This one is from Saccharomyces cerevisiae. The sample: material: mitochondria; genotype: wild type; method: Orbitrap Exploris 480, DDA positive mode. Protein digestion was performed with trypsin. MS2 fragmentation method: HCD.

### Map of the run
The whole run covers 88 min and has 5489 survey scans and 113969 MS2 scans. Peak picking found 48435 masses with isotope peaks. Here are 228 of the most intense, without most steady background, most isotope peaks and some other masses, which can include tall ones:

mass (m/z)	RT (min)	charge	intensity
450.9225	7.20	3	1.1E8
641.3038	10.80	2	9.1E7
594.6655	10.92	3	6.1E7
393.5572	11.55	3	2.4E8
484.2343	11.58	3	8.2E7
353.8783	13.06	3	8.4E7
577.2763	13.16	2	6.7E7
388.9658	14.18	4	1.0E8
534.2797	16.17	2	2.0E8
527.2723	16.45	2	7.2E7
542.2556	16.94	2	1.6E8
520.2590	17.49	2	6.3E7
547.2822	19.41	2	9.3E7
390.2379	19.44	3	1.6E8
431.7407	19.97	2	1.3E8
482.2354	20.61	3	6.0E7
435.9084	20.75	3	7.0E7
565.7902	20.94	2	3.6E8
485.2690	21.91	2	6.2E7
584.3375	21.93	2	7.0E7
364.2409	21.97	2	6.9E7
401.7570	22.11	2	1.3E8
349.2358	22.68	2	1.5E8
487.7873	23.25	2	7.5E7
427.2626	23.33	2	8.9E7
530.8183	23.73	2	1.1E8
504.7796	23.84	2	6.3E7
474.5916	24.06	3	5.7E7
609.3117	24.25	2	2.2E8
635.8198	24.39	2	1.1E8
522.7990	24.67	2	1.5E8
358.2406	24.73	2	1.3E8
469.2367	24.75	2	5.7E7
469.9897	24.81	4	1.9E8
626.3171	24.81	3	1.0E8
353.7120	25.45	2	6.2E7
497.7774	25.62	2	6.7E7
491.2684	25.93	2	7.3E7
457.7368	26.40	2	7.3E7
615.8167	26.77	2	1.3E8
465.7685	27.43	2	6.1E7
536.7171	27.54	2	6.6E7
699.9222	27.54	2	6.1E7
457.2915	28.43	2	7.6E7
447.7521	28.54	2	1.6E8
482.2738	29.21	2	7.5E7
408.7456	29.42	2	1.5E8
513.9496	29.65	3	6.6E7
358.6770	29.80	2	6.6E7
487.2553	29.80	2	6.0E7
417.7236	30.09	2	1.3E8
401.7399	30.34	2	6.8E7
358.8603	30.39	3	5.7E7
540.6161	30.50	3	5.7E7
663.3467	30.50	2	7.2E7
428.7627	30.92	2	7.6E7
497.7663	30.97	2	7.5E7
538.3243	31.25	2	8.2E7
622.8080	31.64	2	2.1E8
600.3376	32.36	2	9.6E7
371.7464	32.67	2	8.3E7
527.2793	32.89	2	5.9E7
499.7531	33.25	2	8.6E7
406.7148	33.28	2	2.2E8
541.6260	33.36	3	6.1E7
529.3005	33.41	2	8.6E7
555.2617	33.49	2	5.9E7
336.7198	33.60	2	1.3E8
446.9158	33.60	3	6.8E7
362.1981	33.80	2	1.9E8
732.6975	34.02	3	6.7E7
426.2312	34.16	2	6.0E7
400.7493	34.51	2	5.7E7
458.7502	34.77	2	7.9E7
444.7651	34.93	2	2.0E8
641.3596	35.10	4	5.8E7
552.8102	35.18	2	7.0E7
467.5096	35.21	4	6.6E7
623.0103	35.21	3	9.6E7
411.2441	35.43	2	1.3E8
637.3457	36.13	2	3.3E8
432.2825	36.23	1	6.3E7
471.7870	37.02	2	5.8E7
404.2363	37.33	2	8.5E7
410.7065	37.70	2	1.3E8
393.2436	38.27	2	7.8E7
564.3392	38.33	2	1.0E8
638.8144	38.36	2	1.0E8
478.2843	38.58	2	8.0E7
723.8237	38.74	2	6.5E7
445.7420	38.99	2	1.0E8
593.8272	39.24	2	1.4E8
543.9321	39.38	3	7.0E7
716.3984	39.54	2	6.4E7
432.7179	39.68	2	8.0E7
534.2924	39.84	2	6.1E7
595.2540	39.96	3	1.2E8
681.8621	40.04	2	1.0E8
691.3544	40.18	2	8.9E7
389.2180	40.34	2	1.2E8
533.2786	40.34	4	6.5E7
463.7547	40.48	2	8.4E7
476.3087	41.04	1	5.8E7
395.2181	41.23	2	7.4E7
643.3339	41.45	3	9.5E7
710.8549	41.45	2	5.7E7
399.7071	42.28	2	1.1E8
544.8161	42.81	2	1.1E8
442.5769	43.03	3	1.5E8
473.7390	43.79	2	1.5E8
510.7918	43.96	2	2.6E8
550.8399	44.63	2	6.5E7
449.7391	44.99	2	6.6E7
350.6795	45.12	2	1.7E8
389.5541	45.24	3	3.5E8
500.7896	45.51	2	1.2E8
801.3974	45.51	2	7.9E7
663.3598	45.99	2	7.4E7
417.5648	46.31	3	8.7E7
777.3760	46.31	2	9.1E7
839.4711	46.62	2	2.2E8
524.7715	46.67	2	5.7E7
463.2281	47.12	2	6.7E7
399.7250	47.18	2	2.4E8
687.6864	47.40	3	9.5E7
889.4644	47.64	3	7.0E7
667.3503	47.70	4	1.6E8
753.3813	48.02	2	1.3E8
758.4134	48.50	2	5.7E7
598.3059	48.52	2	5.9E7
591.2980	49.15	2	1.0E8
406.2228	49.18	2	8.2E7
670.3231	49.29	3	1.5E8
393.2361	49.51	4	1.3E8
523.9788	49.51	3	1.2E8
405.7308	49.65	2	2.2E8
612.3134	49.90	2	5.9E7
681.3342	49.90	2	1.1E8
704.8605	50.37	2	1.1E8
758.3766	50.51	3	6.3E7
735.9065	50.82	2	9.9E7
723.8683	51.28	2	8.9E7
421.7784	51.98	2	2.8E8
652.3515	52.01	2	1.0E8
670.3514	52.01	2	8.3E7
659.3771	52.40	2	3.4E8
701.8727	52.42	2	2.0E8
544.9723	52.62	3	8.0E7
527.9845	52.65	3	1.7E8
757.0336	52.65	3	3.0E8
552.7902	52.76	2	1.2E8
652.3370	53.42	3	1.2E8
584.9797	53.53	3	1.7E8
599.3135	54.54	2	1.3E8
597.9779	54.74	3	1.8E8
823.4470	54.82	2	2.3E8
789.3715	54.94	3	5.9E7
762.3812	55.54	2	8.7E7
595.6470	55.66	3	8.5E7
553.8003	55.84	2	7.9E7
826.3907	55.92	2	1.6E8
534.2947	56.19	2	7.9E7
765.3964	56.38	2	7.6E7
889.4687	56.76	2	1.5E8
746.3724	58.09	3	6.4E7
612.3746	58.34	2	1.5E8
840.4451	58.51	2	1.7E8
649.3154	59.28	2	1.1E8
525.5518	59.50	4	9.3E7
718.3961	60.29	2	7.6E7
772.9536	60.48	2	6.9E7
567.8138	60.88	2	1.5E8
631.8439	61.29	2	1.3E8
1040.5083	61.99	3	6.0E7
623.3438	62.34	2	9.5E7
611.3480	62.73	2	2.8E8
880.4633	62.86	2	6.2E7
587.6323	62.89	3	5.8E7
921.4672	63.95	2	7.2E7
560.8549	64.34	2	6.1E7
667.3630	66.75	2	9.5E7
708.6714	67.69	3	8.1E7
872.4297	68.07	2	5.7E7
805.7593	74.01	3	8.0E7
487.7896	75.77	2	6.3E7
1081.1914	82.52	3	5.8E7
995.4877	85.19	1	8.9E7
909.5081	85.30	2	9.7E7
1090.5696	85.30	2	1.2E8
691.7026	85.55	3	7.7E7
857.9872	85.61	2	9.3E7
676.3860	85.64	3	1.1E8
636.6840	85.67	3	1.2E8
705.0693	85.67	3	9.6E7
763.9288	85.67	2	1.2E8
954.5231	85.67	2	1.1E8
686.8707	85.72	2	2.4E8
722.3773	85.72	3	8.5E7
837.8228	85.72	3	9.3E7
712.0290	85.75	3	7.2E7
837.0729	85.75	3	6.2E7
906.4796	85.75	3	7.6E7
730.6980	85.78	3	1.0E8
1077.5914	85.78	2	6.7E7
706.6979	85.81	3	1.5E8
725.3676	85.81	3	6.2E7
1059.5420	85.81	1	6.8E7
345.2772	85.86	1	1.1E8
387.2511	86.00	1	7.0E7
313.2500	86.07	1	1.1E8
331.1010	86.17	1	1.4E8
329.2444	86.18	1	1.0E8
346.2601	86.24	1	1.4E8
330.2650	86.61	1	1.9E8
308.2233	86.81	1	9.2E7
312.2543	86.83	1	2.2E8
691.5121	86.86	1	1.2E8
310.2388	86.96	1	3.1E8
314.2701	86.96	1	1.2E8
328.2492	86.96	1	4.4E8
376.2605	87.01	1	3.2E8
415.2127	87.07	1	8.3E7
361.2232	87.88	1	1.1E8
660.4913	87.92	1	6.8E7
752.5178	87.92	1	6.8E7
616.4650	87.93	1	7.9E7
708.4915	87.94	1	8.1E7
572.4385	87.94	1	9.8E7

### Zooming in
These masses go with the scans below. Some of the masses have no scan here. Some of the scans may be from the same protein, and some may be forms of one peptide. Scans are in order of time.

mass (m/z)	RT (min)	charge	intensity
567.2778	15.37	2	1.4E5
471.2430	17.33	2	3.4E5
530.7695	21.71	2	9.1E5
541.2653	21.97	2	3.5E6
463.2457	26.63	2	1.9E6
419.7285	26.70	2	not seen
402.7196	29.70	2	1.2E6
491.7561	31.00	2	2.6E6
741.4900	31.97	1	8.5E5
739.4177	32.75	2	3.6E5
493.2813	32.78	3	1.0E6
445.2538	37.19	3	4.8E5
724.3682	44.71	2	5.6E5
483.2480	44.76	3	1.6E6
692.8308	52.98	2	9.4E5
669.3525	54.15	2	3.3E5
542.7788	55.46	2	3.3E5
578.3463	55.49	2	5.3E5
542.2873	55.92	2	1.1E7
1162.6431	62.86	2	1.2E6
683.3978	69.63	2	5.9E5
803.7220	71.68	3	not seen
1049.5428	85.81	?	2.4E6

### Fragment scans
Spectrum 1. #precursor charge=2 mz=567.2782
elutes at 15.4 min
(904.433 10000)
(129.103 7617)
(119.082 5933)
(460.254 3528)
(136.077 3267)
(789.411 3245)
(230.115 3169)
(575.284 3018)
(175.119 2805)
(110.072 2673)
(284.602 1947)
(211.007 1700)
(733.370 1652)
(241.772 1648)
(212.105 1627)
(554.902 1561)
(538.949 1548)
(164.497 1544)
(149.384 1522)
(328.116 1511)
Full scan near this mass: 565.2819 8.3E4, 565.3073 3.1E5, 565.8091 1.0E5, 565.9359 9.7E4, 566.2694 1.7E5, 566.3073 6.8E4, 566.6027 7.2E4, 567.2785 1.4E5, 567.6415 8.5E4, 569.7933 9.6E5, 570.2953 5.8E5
Top hit: TQDTLDEGVR
Probability correct: 99%
Identified fragments: 175.12: y1, 212.11: b2-H2O, 230.12: b2, 328.12: b3-NH3, 460.25: y4, 575.28: y5, 789.41: y7, 904.43: y8

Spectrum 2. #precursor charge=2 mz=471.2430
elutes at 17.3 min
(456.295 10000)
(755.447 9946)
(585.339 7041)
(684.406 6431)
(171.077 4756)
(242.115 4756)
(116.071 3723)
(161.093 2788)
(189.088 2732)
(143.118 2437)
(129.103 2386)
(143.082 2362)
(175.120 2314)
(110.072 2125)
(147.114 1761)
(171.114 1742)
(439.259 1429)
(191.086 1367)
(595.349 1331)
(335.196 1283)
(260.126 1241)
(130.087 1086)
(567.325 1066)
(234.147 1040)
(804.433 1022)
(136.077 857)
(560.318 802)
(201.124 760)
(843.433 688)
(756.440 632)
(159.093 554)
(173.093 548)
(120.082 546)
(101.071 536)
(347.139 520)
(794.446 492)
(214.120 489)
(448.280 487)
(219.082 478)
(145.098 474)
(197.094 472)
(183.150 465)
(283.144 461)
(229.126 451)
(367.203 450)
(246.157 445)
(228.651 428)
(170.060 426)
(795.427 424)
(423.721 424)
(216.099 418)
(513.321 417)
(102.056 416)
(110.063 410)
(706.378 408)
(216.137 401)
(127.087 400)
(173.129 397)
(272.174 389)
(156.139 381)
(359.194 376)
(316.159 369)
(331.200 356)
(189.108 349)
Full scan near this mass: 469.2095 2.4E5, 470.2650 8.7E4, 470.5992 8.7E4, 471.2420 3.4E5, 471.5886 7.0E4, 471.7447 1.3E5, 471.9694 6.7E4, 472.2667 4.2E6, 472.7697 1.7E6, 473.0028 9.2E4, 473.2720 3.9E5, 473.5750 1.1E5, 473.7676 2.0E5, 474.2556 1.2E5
Top hit: M[Oxidation]AQFITSK
Probability correct: 90%
Identified fragments: 101.07: imm. Q, 120.08: imm. F, 129.10: y1-H2O, 130.09: y1-NH3, 147.11: y1, 191.09: a2, 216.14: y2-H2O, 219.08: b2, 234.15: y2, 283.14: b3-CH4SO, 335.20: y3, 347.14: b3, 448.28: y4, 595.35: y5, 706.38: y6-NH3, 794.45: y7

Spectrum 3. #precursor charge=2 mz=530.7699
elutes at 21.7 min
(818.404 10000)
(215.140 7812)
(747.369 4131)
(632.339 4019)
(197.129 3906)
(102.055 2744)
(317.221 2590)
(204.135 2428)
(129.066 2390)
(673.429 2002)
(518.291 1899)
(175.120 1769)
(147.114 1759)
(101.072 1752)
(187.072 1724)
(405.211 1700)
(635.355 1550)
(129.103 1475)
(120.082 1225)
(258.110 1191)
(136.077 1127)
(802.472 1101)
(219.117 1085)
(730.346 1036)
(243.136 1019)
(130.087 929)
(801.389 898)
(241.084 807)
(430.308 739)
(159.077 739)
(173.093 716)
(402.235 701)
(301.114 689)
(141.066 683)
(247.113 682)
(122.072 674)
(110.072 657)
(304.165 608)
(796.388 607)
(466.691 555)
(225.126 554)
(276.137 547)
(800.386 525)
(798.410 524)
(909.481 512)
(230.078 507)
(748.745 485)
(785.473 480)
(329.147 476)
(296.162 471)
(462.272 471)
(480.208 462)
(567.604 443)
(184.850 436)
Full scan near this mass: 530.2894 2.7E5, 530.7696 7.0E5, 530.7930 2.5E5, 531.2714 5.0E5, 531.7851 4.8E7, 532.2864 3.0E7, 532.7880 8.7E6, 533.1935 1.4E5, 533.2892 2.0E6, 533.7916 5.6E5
Top hit: EIADNLTER
Probability correct: 99%
Identified fragments: 102.06: a1, 159.08: internal AD-CO, 175.12: y1, 187.07: internal AD, 215.14: a2, 225.13: b2-H2O, 230.08: internal DN, 243.14: b2, 296.16: b3-H2O, 301.11: internal ADN, 304.17: y2, 405.21: y3, 518.29: y4, 632.34: y5, 730.35: y6-NH3, 747.37: y6, 800.39: y7-H2O, 801.39: y7-NH3, 818.40: y7

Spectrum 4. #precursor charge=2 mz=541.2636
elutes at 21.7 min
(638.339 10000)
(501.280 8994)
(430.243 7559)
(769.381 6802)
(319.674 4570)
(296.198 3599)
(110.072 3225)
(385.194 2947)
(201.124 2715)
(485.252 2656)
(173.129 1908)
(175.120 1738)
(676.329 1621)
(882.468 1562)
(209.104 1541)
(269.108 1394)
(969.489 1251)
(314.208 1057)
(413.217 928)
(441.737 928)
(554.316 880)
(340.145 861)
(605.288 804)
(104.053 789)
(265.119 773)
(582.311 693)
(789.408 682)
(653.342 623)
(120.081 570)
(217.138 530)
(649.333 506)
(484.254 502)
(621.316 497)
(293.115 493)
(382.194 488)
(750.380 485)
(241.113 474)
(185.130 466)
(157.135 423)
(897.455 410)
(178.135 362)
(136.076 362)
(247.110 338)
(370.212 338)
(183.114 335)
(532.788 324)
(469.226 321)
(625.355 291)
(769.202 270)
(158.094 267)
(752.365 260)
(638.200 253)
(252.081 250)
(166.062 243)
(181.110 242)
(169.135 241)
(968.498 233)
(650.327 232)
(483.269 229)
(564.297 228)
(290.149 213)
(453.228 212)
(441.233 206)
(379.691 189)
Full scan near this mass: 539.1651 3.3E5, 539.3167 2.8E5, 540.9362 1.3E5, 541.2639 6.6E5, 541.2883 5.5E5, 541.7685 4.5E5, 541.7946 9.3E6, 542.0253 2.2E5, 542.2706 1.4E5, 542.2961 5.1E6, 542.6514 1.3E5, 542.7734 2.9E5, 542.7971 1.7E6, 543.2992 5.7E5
Top hit: EYIASVEDR
Probability correct: 90%
Identified fragments: 136.08: imm. Y, 158.09: y1-NH3, 175.12: y1, 265.12: a2, 290.15: y2, 293.12: b2, 605.29: y5, 676.33: y6, 789.41: y7

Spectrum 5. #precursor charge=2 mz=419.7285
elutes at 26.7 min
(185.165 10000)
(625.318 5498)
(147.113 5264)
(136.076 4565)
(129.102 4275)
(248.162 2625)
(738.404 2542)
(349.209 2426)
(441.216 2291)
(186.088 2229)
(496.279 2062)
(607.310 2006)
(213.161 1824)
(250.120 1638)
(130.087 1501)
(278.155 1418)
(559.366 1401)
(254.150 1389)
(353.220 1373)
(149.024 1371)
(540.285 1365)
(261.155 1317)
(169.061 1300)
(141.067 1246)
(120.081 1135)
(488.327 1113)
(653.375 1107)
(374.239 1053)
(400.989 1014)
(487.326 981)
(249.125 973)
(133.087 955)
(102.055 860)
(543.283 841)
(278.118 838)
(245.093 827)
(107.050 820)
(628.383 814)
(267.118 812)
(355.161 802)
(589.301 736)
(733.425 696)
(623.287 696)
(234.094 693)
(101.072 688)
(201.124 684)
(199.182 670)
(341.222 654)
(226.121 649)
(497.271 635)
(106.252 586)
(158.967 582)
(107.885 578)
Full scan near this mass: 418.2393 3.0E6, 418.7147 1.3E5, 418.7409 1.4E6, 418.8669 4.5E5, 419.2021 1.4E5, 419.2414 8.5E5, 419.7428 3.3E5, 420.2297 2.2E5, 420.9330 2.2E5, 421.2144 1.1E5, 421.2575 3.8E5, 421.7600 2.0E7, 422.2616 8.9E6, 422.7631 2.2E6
Top hit: ANLVYMK
Probability correct: 99%
Identified fragments: 129.10: y1-H2O, 130.09: y1-NH3, 136.08: imm. Y, 147.11: y1, 169.06: b2-NH3, 186.09: b2, 278.16: y2, 441.22: y3, 540.29: y4, 543.28: b5-H2O, 653.38: y5

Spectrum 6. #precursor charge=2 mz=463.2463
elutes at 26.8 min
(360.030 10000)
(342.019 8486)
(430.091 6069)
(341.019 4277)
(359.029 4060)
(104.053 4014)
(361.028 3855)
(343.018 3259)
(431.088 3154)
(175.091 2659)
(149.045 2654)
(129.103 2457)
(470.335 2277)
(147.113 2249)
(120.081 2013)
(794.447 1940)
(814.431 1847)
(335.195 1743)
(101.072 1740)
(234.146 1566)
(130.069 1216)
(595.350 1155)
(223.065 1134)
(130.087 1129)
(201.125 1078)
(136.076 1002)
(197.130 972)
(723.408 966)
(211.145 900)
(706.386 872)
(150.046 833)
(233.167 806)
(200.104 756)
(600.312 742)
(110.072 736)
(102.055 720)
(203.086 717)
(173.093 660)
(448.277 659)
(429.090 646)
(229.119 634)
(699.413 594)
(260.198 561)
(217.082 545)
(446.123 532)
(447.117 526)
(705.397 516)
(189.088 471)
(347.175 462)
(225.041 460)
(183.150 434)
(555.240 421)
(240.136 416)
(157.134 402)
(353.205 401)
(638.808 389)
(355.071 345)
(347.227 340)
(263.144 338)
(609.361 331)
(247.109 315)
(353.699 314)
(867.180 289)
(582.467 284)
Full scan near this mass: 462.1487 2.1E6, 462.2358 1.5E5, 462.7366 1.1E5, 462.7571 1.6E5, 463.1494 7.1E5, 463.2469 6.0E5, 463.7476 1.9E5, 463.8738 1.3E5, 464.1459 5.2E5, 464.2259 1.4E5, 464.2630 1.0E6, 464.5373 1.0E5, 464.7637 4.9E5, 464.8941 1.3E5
Relative to scan 2, this peptide measures about 15.99 Da lighter. Shared peaks include that scan's y1, y2, y3, y4, y5 and y7. Moved by the same mass: that scan's b2 to 203.09.
Top hit: MAQFITSK
Probability correct: 99%
Identified fragments: 101.07: imm. Q, 104.05: imm. M, 120.08: imm. F, 129.10: y1-H2O, 130.09: y1-NH3, 147.11: y1, 175.09: a2, 203.09: b2, 234.15: y2, 335.20: y3, 347.18: internal AQF, 353.21: y6-H2O++, 353.70: y6-NH3++, 448.28: y4, 595.35: y5, 705.40: y6-H2O, 706.39: y6-NH3, 723.41: y6, 794.45: y7

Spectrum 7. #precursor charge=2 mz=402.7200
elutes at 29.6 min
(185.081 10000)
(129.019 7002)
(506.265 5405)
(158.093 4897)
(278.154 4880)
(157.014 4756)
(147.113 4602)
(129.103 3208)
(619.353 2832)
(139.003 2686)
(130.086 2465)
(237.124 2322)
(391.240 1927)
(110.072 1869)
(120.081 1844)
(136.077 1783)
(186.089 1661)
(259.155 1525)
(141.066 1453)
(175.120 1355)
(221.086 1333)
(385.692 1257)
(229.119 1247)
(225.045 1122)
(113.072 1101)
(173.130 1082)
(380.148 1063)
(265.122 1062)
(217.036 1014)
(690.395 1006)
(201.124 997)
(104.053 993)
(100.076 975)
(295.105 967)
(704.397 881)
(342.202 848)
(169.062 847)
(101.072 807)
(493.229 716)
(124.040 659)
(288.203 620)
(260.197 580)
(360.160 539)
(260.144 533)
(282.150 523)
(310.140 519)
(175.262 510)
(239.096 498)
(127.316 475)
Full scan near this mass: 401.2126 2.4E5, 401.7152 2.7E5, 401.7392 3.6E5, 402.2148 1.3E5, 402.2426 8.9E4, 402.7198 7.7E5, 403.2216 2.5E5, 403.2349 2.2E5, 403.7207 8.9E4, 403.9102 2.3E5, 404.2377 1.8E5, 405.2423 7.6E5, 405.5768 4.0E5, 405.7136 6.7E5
Top hit: NAIDIMK
Probability correct: 99%
Identified fragments: 104.05: imm. M, 129.10: y1-H2O, 130.09: y1-NH3, 147.11: y1, 158.09: a2, 169.06: b2-NH3, 186.09: b2, 260.14: y2-H2O, 278.15: y2, 282.15: b3-NH3, 342.20: internal IDI, 360.16: internal DIM, 391.24: y3, 506.27: y4, 619.35: y5, 690.40: y6

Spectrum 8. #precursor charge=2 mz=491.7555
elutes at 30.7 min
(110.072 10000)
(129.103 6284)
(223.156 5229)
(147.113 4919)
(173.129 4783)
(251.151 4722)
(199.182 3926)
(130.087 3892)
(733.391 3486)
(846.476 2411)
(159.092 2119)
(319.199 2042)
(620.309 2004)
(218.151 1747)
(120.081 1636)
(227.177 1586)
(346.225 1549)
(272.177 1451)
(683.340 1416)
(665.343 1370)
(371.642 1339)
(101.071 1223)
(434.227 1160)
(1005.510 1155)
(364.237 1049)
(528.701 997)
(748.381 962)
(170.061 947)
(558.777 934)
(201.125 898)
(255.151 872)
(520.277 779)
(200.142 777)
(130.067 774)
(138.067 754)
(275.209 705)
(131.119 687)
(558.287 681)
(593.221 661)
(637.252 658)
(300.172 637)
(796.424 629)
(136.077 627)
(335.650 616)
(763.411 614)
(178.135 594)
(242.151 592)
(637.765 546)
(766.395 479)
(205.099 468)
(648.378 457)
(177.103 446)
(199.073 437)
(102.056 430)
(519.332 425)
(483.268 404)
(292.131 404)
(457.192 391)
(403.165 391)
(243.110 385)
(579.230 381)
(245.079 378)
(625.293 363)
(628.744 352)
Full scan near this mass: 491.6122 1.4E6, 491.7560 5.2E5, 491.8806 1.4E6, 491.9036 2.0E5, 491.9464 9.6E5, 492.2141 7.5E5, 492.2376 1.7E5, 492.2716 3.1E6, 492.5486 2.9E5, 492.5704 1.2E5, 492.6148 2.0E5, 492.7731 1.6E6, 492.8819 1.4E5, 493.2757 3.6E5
Top hit: WLYSTNAK
Probability correct: 98%
Identified fragments: 129.10: y1-H2O, 130.09: y1-NH3, 136.08: imm. Y, 147.11: y1, 159.09: imm. W, 200.14: y2-H2O, 201.13: y2-NH3, 218.15: y2, 272.18: a2, 300.17: b2, 520.28: y5, 683.34: y6, 796.42: y7
Probably co-isolated: HLIWDTAK/2 at m/z 492.27, with 251.15: b2, 319.20: y3, 364.24: b3, 434.23: y4, 620.31: y5, 665.34: b5, 733.39: y6, 766.40: b6, 846.48: y7

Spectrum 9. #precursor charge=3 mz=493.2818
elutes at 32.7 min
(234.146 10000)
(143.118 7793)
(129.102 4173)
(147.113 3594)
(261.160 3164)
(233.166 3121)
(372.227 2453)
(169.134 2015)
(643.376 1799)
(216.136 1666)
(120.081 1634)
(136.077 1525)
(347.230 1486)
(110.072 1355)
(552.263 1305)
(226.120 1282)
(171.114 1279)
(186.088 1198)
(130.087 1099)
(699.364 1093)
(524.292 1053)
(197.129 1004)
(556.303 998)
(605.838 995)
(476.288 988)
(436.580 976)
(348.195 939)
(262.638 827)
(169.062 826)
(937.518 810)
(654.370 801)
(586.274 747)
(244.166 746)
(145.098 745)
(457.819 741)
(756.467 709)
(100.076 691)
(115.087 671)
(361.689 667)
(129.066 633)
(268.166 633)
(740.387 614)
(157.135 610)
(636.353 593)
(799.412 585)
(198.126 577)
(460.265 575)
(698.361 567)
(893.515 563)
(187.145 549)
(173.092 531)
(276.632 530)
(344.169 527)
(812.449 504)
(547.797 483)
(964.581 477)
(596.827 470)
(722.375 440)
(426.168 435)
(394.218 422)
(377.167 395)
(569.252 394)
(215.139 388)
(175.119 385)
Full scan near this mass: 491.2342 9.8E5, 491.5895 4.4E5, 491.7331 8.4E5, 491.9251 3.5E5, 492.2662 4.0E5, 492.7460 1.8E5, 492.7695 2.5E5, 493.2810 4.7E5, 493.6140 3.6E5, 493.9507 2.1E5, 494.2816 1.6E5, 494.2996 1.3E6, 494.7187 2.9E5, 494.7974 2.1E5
Top hit: GIPVM[Oxidation]AHIGLTPQK
Probability correct: 99%
Identified fragments: 110.07: imm. H, 129.10: y1-H2O, 130.09: y1-NH3, 143.12: a2, 147.11: y1, 171.11: b2, 268.17: b3, 344.17: internal PVM[Oxidation], 361.69: b7++, 372.23: y3, 436.58: y12+++, 547.80: y10-NH3++, 552.26: internal PVM[Oxidation]AH, 556.30: y10++, 596.83: y11-H2O++, 605.84: y11++, 643.38: y6, 654.37: y12++, 722.38: b7, 756.47: y7, 893.52: y8

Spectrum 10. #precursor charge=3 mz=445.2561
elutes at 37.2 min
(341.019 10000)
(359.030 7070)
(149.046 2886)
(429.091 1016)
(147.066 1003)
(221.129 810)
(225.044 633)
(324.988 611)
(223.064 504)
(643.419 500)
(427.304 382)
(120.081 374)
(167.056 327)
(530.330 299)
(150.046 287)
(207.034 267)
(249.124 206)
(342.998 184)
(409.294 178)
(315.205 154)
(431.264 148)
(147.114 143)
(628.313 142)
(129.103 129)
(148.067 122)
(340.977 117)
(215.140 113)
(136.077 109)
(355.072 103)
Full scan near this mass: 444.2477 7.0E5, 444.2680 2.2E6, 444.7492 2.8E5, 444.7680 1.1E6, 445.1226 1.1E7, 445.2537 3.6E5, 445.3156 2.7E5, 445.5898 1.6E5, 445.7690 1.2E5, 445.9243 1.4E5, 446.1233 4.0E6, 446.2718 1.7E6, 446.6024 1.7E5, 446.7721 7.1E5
Top hit: LRDDQVLLAYK
Probability correct: 60%
Identified fragments: 129.10: y1-H2O, 136.08: imm. Y, 147.11: y1, 628.31: b5

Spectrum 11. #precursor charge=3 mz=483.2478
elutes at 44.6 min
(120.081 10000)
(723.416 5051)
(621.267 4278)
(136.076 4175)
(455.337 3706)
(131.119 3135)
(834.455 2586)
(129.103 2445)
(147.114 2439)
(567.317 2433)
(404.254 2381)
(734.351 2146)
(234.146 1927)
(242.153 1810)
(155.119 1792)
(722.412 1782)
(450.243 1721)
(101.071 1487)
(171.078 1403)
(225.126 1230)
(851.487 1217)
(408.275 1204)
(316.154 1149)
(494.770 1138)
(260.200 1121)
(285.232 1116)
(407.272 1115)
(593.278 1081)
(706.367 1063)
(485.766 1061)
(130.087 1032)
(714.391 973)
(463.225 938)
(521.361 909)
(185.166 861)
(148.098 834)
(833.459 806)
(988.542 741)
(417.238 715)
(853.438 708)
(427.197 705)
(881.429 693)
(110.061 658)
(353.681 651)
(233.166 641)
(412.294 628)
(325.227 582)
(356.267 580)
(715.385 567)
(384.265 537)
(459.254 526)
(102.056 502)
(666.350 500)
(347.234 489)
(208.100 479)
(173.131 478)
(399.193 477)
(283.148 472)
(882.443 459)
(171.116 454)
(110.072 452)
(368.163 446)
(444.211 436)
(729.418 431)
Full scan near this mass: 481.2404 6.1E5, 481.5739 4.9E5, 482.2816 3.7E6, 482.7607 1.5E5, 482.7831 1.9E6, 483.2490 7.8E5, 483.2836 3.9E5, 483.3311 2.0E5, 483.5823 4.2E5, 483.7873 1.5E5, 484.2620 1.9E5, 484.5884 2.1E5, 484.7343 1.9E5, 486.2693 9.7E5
Top hit: YRDGELFYGLSK
Probability correct: 99%
Identified fragments: 102.06: imm. E, 120.08: imm. F, 129.10: y1-H2O, 130.09: y1-NH3, 136.08: imm. Y, 147.11: y1, 234.15: y2, 347.23: y3, 368.16: internal FYG, 404.25: y4, 567.32: y5, 621.27: b5, 714.39: y6, 734.35: b6, 881.43: b7

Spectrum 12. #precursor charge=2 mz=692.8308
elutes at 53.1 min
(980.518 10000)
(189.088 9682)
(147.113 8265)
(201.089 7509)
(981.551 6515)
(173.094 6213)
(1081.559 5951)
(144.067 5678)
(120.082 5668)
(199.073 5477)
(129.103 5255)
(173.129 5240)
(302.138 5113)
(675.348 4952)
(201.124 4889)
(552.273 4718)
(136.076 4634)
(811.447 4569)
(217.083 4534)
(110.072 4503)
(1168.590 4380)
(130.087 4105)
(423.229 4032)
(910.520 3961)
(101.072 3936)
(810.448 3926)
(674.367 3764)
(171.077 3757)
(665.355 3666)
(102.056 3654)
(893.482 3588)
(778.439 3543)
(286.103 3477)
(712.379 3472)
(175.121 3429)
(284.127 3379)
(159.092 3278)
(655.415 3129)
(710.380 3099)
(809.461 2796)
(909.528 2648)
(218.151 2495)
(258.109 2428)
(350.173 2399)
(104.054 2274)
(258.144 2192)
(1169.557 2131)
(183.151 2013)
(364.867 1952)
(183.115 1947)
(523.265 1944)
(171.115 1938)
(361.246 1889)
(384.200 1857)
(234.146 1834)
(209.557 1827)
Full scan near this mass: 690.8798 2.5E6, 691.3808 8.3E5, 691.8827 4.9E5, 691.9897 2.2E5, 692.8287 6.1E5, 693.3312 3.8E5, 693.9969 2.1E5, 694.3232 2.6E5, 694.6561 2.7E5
Top hit: DTSTSDLLEFEK
Probability correct: 99%
Identified fragments: 102.06: imm. E, 120.08: imm. F, 129.10: y1-H2O, 130.09: y1-NH3, 147.11: y1, 189.09: a2, 199.07: b2-H2O, 217.08: b2, 258.14: y2-H2O, 286.10: b3-H2O, 423.23: y3, 552.27: y4, 665.36: y5, 778.44: y6, 893.48: y7, 980.52: y8, 1081.56: y9, 1168.59: y10

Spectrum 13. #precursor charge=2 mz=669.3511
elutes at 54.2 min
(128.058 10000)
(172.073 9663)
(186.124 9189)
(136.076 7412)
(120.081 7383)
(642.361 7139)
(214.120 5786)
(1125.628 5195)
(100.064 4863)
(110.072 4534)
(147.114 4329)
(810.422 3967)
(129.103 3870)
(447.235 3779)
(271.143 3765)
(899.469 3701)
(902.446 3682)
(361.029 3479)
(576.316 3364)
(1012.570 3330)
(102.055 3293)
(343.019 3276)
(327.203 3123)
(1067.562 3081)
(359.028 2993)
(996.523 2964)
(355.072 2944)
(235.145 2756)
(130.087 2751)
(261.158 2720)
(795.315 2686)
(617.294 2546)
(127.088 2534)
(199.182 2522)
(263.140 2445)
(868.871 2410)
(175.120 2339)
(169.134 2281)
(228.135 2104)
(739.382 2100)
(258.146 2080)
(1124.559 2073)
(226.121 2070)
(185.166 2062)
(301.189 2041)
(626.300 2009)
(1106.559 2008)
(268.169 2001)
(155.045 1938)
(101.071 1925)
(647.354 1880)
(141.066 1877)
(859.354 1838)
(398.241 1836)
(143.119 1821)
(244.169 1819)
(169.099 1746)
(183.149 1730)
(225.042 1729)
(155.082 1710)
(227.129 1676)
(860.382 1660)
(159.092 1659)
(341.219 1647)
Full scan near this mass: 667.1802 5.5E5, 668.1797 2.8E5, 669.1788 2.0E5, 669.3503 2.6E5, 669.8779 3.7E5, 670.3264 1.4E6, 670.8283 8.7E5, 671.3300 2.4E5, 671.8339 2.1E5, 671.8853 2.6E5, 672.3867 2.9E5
Top hit: GNVASVYSIWNK
Probability correct: 99%
Identified fragments: 129.10: y1-H2O, 130.09: y1-NH3, 136.08: imm. Y, 147.11: y1, 155.05: b2-NH3, 159.09: imm. W, 172.07: b2, 258.15: internal VAS, 261.16: y2, 271.14: b3, 447.24: y3, 647.35: y5, 810.42: y6, 996.52: y8, 1067.56: y9

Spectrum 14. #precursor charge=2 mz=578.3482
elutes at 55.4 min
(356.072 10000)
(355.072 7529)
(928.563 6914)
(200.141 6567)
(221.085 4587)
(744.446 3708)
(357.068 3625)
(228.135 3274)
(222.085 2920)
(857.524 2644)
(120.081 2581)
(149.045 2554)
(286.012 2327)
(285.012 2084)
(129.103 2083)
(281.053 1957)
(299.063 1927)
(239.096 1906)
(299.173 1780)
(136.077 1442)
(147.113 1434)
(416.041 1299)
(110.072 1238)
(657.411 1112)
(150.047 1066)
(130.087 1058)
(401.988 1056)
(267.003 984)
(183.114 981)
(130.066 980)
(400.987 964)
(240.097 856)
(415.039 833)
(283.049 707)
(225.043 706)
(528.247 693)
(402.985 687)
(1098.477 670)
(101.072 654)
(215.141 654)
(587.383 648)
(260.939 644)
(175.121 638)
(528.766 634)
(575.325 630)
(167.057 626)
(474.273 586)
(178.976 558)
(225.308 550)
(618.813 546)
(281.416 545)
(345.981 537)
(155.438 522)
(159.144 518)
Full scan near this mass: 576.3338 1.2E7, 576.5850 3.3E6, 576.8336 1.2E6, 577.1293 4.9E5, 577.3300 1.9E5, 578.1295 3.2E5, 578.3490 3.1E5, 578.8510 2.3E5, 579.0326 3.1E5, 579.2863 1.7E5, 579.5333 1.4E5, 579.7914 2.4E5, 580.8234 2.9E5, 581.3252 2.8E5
Top hit: NIALSALQIGR
Probability correct: 99%
Identified fragments: 101.07: imm. Q, 175.12: y1, 200.14: a2, 228.14: b2, 299.17: b3, 657.41: y6, 744.45: y7, 857.52: y8, 928.56: y9

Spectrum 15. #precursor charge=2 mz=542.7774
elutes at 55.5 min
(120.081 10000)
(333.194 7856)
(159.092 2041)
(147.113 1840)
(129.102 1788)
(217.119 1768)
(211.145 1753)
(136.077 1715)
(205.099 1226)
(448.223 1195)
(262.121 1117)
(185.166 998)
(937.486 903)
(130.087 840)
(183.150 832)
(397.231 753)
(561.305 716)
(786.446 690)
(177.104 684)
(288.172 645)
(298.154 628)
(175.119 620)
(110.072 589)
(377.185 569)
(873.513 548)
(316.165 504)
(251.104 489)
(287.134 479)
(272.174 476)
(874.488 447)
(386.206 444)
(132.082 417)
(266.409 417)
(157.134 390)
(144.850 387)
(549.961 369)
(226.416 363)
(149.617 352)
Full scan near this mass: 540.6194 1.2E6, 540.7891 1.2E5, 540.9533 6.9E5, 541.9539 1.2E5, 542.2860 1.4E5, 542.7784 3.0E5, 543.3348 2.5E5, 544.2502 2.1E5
Top hit: FGGYVIN[Deamidated]WK
Probability correct: 99%
Identified fragments: 120.08: imm. F, 129.10: y1-H2O, 130.09: y1-NH3, 136.08: imm. Y, 147.11: y1, 159.09: imm. W, 177.10: a2, 205.10: b2, 262.12: b3, 316.17: y2-NH3, 333.19: y2, 377.19: internal GGYV, 448.22: y3, 561.31: y4, 937.49: y8

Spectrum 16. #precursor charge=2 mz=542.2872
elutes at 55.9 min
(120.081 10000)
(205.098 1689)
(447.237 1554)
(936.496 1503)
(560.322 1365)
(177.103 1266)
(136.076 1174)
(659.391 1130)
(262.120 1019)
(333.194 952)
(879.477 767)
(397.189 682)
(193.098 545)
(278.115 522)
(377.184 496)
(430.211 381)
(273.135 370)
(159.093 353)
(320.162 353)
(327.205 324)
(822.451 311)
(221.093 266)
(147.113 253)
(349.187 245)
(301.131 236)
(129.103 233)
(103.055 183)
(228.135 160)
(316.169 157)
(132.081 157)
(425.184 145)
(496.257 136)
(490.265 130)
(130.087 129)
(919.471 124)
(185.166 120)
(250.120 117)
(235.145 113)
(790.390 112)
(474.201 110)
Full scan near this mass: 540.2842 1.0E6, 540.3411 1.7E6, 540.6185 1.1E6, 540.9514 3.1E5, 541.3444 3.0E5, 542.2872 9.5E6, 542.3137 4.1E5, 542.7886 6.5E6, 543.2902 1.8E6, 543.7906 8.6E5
Against scan 15, the neutral mass is about 0.98 Da lighter. Recurring here: scan 15's b2, b3, y1 and y2. Shifted by that mass: scan 15's y3 to 447.24, y4 to 560.32, y8 to 936.50.
Top hit: FGGYVINWK
Probability correct: 99%
Identified fragments: 120.08: imm. F, 129.10: y1-H2O, 130.09: y1-NH3, 136.08: imm. Y, 147.11: y1, 159.09: imm. W, 177.10: a2, 193.10: internal GY-CO, 205.10: b2, 221.09: internal GY, 228.14: internal IN, 262.12: b3, 273.14: internal NW-CO, 278.12: internal GGY, 301.13: internal NW, 316.17: y2-NH3, 320.16: internal GYV, 327.21: internal VIN, 333.19: y2, 377.18: internal GGYV, 397.19: a4, 425.18: b4, 430.21: y3-NH3, 447.24: y3, 490.27: internal YVIN, 560.32: y4, 659.39: y5, 822.45: y6, 879.48: y7, 919.47: y8-NH3, 936.50: y8

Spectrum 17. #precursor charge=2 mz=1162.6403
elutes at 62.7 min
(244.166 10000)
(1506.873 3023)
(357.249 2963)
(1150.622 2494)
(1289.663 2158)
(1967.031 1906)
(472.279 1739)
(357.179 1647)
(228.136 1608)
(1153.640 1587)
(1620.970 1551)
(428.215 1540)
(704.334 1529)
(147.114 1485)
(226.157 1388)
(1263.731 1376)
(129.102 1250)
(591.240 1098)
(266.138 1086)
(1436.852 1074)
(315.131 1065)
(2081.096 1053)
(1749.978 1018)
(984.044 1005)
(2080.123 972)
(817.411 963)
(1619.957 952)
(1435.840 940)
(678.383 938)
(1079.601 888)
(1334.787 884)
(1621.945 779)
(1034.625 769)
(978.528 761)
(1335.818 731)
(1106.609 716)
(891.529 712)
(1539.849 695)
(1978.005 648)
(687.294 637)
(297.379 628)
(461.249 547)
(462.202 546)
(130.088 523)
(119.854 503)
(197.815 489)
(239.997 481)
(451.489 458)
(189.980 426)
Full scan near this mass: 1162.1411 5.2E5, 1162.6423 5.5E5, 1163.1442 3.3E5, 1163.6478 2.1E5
Top hit: no confident match

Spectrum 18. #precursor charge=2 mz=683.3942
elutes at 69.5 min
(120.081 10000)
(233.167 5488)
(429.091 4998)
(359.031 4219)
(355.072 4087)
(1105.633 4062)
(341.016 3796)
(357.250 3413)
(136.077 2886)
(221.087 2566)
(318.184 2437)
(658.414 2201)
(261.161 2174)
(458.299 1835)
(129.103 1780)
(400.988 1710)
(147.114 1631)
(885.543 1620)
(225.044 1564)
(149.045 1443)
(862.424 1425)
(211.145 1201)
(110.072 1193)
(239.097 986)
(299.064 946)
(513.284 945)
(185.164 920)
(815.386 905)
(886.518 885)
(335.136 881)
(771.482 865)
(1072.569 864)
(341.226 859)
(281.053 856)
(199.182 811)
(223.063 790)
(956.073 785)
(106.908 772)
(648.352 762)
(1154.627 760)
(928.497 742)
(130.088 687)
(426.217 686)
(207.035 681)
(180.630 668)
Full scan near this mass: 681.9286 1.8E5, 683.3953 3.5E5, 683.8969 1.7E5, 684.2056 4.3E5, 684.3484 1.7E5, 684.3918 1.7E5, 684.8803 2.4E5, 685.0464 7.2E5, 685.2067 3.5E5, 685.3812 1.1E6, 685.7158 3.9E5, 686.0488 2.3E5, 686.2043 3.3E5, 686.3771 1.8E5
Top hit: FLGYNISITPLK
Probability correct: 99%
Identified fragments: 120.08: imm. F, 129.10: y1-H2O, 130.09: y1-NH3, 136.08: imm. Y, 147.11: y1, 211.15: internal PL, 233.17: a2, 261.16: b2, 318.18: b3, 335.14: internal GYN, 357.25: y3, 458.30: y4, 658.41: y6, 885.54: y8, 1105.63: y10

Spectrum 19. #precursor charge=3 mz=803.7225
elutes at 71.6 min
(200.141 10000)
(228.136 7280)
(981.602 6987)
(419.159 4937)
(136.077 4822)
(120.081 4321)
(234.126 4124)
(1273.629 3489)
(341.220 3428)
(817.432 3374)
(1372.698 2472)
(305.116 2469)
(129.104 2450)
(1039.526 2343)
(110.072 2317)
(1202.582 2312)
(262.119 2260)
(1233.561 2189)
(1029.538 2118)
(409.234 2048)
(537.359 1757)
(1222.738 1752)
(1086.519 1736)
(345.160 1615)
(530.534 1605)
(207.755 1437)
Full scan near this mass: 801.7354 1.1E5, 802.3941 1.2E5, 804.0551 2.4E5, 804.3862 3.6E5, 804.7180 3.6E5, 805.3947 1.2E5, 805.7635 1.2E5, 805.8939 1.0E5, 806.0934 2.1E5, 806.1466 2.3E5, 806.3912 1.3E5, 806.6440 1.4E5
Top hit: NFTVTDMDIVAYGQMSLNPHR
Probability correct: 90%
Identified fragments: 110.07: imm. H, 120.08: imm. F, 136.08: imm. Y, 234.13: a2, 262.12: b2, 345.16: b3-H2O, 409.23: y3, 1039.53: y9, 1202.58: y10, 1273.63: y11, 1372.70: y12

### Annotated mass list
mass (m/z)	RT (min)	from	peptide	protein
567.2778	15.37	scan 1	TQDTLDEGVR	YJL045W
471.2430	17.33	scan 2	M[Oxidation]AQFITSK	ECM31
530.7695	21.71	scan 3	EIADNLTER	COX5B
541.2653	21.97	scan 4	EYIASVEDR	ECM31
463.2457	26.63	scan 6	MAQFITSK	ECM31
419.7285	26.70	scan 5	ANLVYMK	HTD2
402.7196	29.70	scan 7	NAIDIMK	ECM31
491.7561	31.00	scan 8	WLYSTNAK	AI1 (or a close relative)
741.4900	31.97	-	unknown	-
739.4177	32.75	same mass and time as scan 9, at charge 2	GIPVM[Oxidation]AHIGLTPQK	ECM31
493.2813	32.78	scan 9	GIPVM[Oxidation]AHIGLTPQK	ECM31
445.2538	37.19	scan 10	LRDDQVLLAYK (uncertain)	CBP1, if the peptide is right
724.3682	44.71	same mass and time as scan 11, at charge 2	YRDGELFYGLSK	MRPL27
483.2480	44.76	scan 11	YRDGELFYGLSK	MRPL27
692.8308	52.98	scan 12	DTSTSDLLEFEK	AI1
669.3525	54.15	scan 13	GNVASVYSIWNK	CBP1
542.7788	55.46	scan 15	FGGYVIN[Deamidated]WK	MRPL27
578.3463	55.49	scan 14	NIALSALQIGR	CBP1
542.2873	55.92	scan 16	FGGYVINWK	MRPL27
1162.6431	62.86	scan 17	unknown	-
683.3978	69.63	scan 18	FLGYNISITPLK	AI1
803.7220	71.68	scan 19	NFTVTDMDIVAYGQMSLNPHR	HTD2
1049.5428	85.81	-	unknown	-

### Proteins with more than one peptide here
- Scans 2, 4, 6, 7 and 9: 4 peptides of 3-methyl-2-oxobutanoate hydroxymethyltransferase (ECM31, P38122). These scans cover residues 122-128, 160-173, 218-225 and 277-285 of its 312 residues.
- Scans 5 and 19: 2 peptides of Hydroxyacyl-thioester dehydratase type 2, mitochondrial (HTD2, P38790). These scans cover residues 169-189 and 269-275 of its 280 residues.
- Scans 8, 12 and 18: 3 peptides of Putative COX1/OXI3 intron 1 protein (AI1, P03875). These scans cover residues 5-12, 226-237 and 572-583 of its 834 residues. 1 of the peptides could also come from a close relative.
- Scans 11, 15 and 16: 2 peptides of Large ribosomal subunit protein mL41 (MRPL27, P36526). These scans cover residues 24-35 and 67-75 of its 146 residues.
- Scans 13 and 14: 2 peptides of Cytochrome B pre-mRNA-processing protein 1 (CBP1, P07252). These scans cover residues 285-296 and 583-593 of its 654 residues. Scan 10 may belong here too.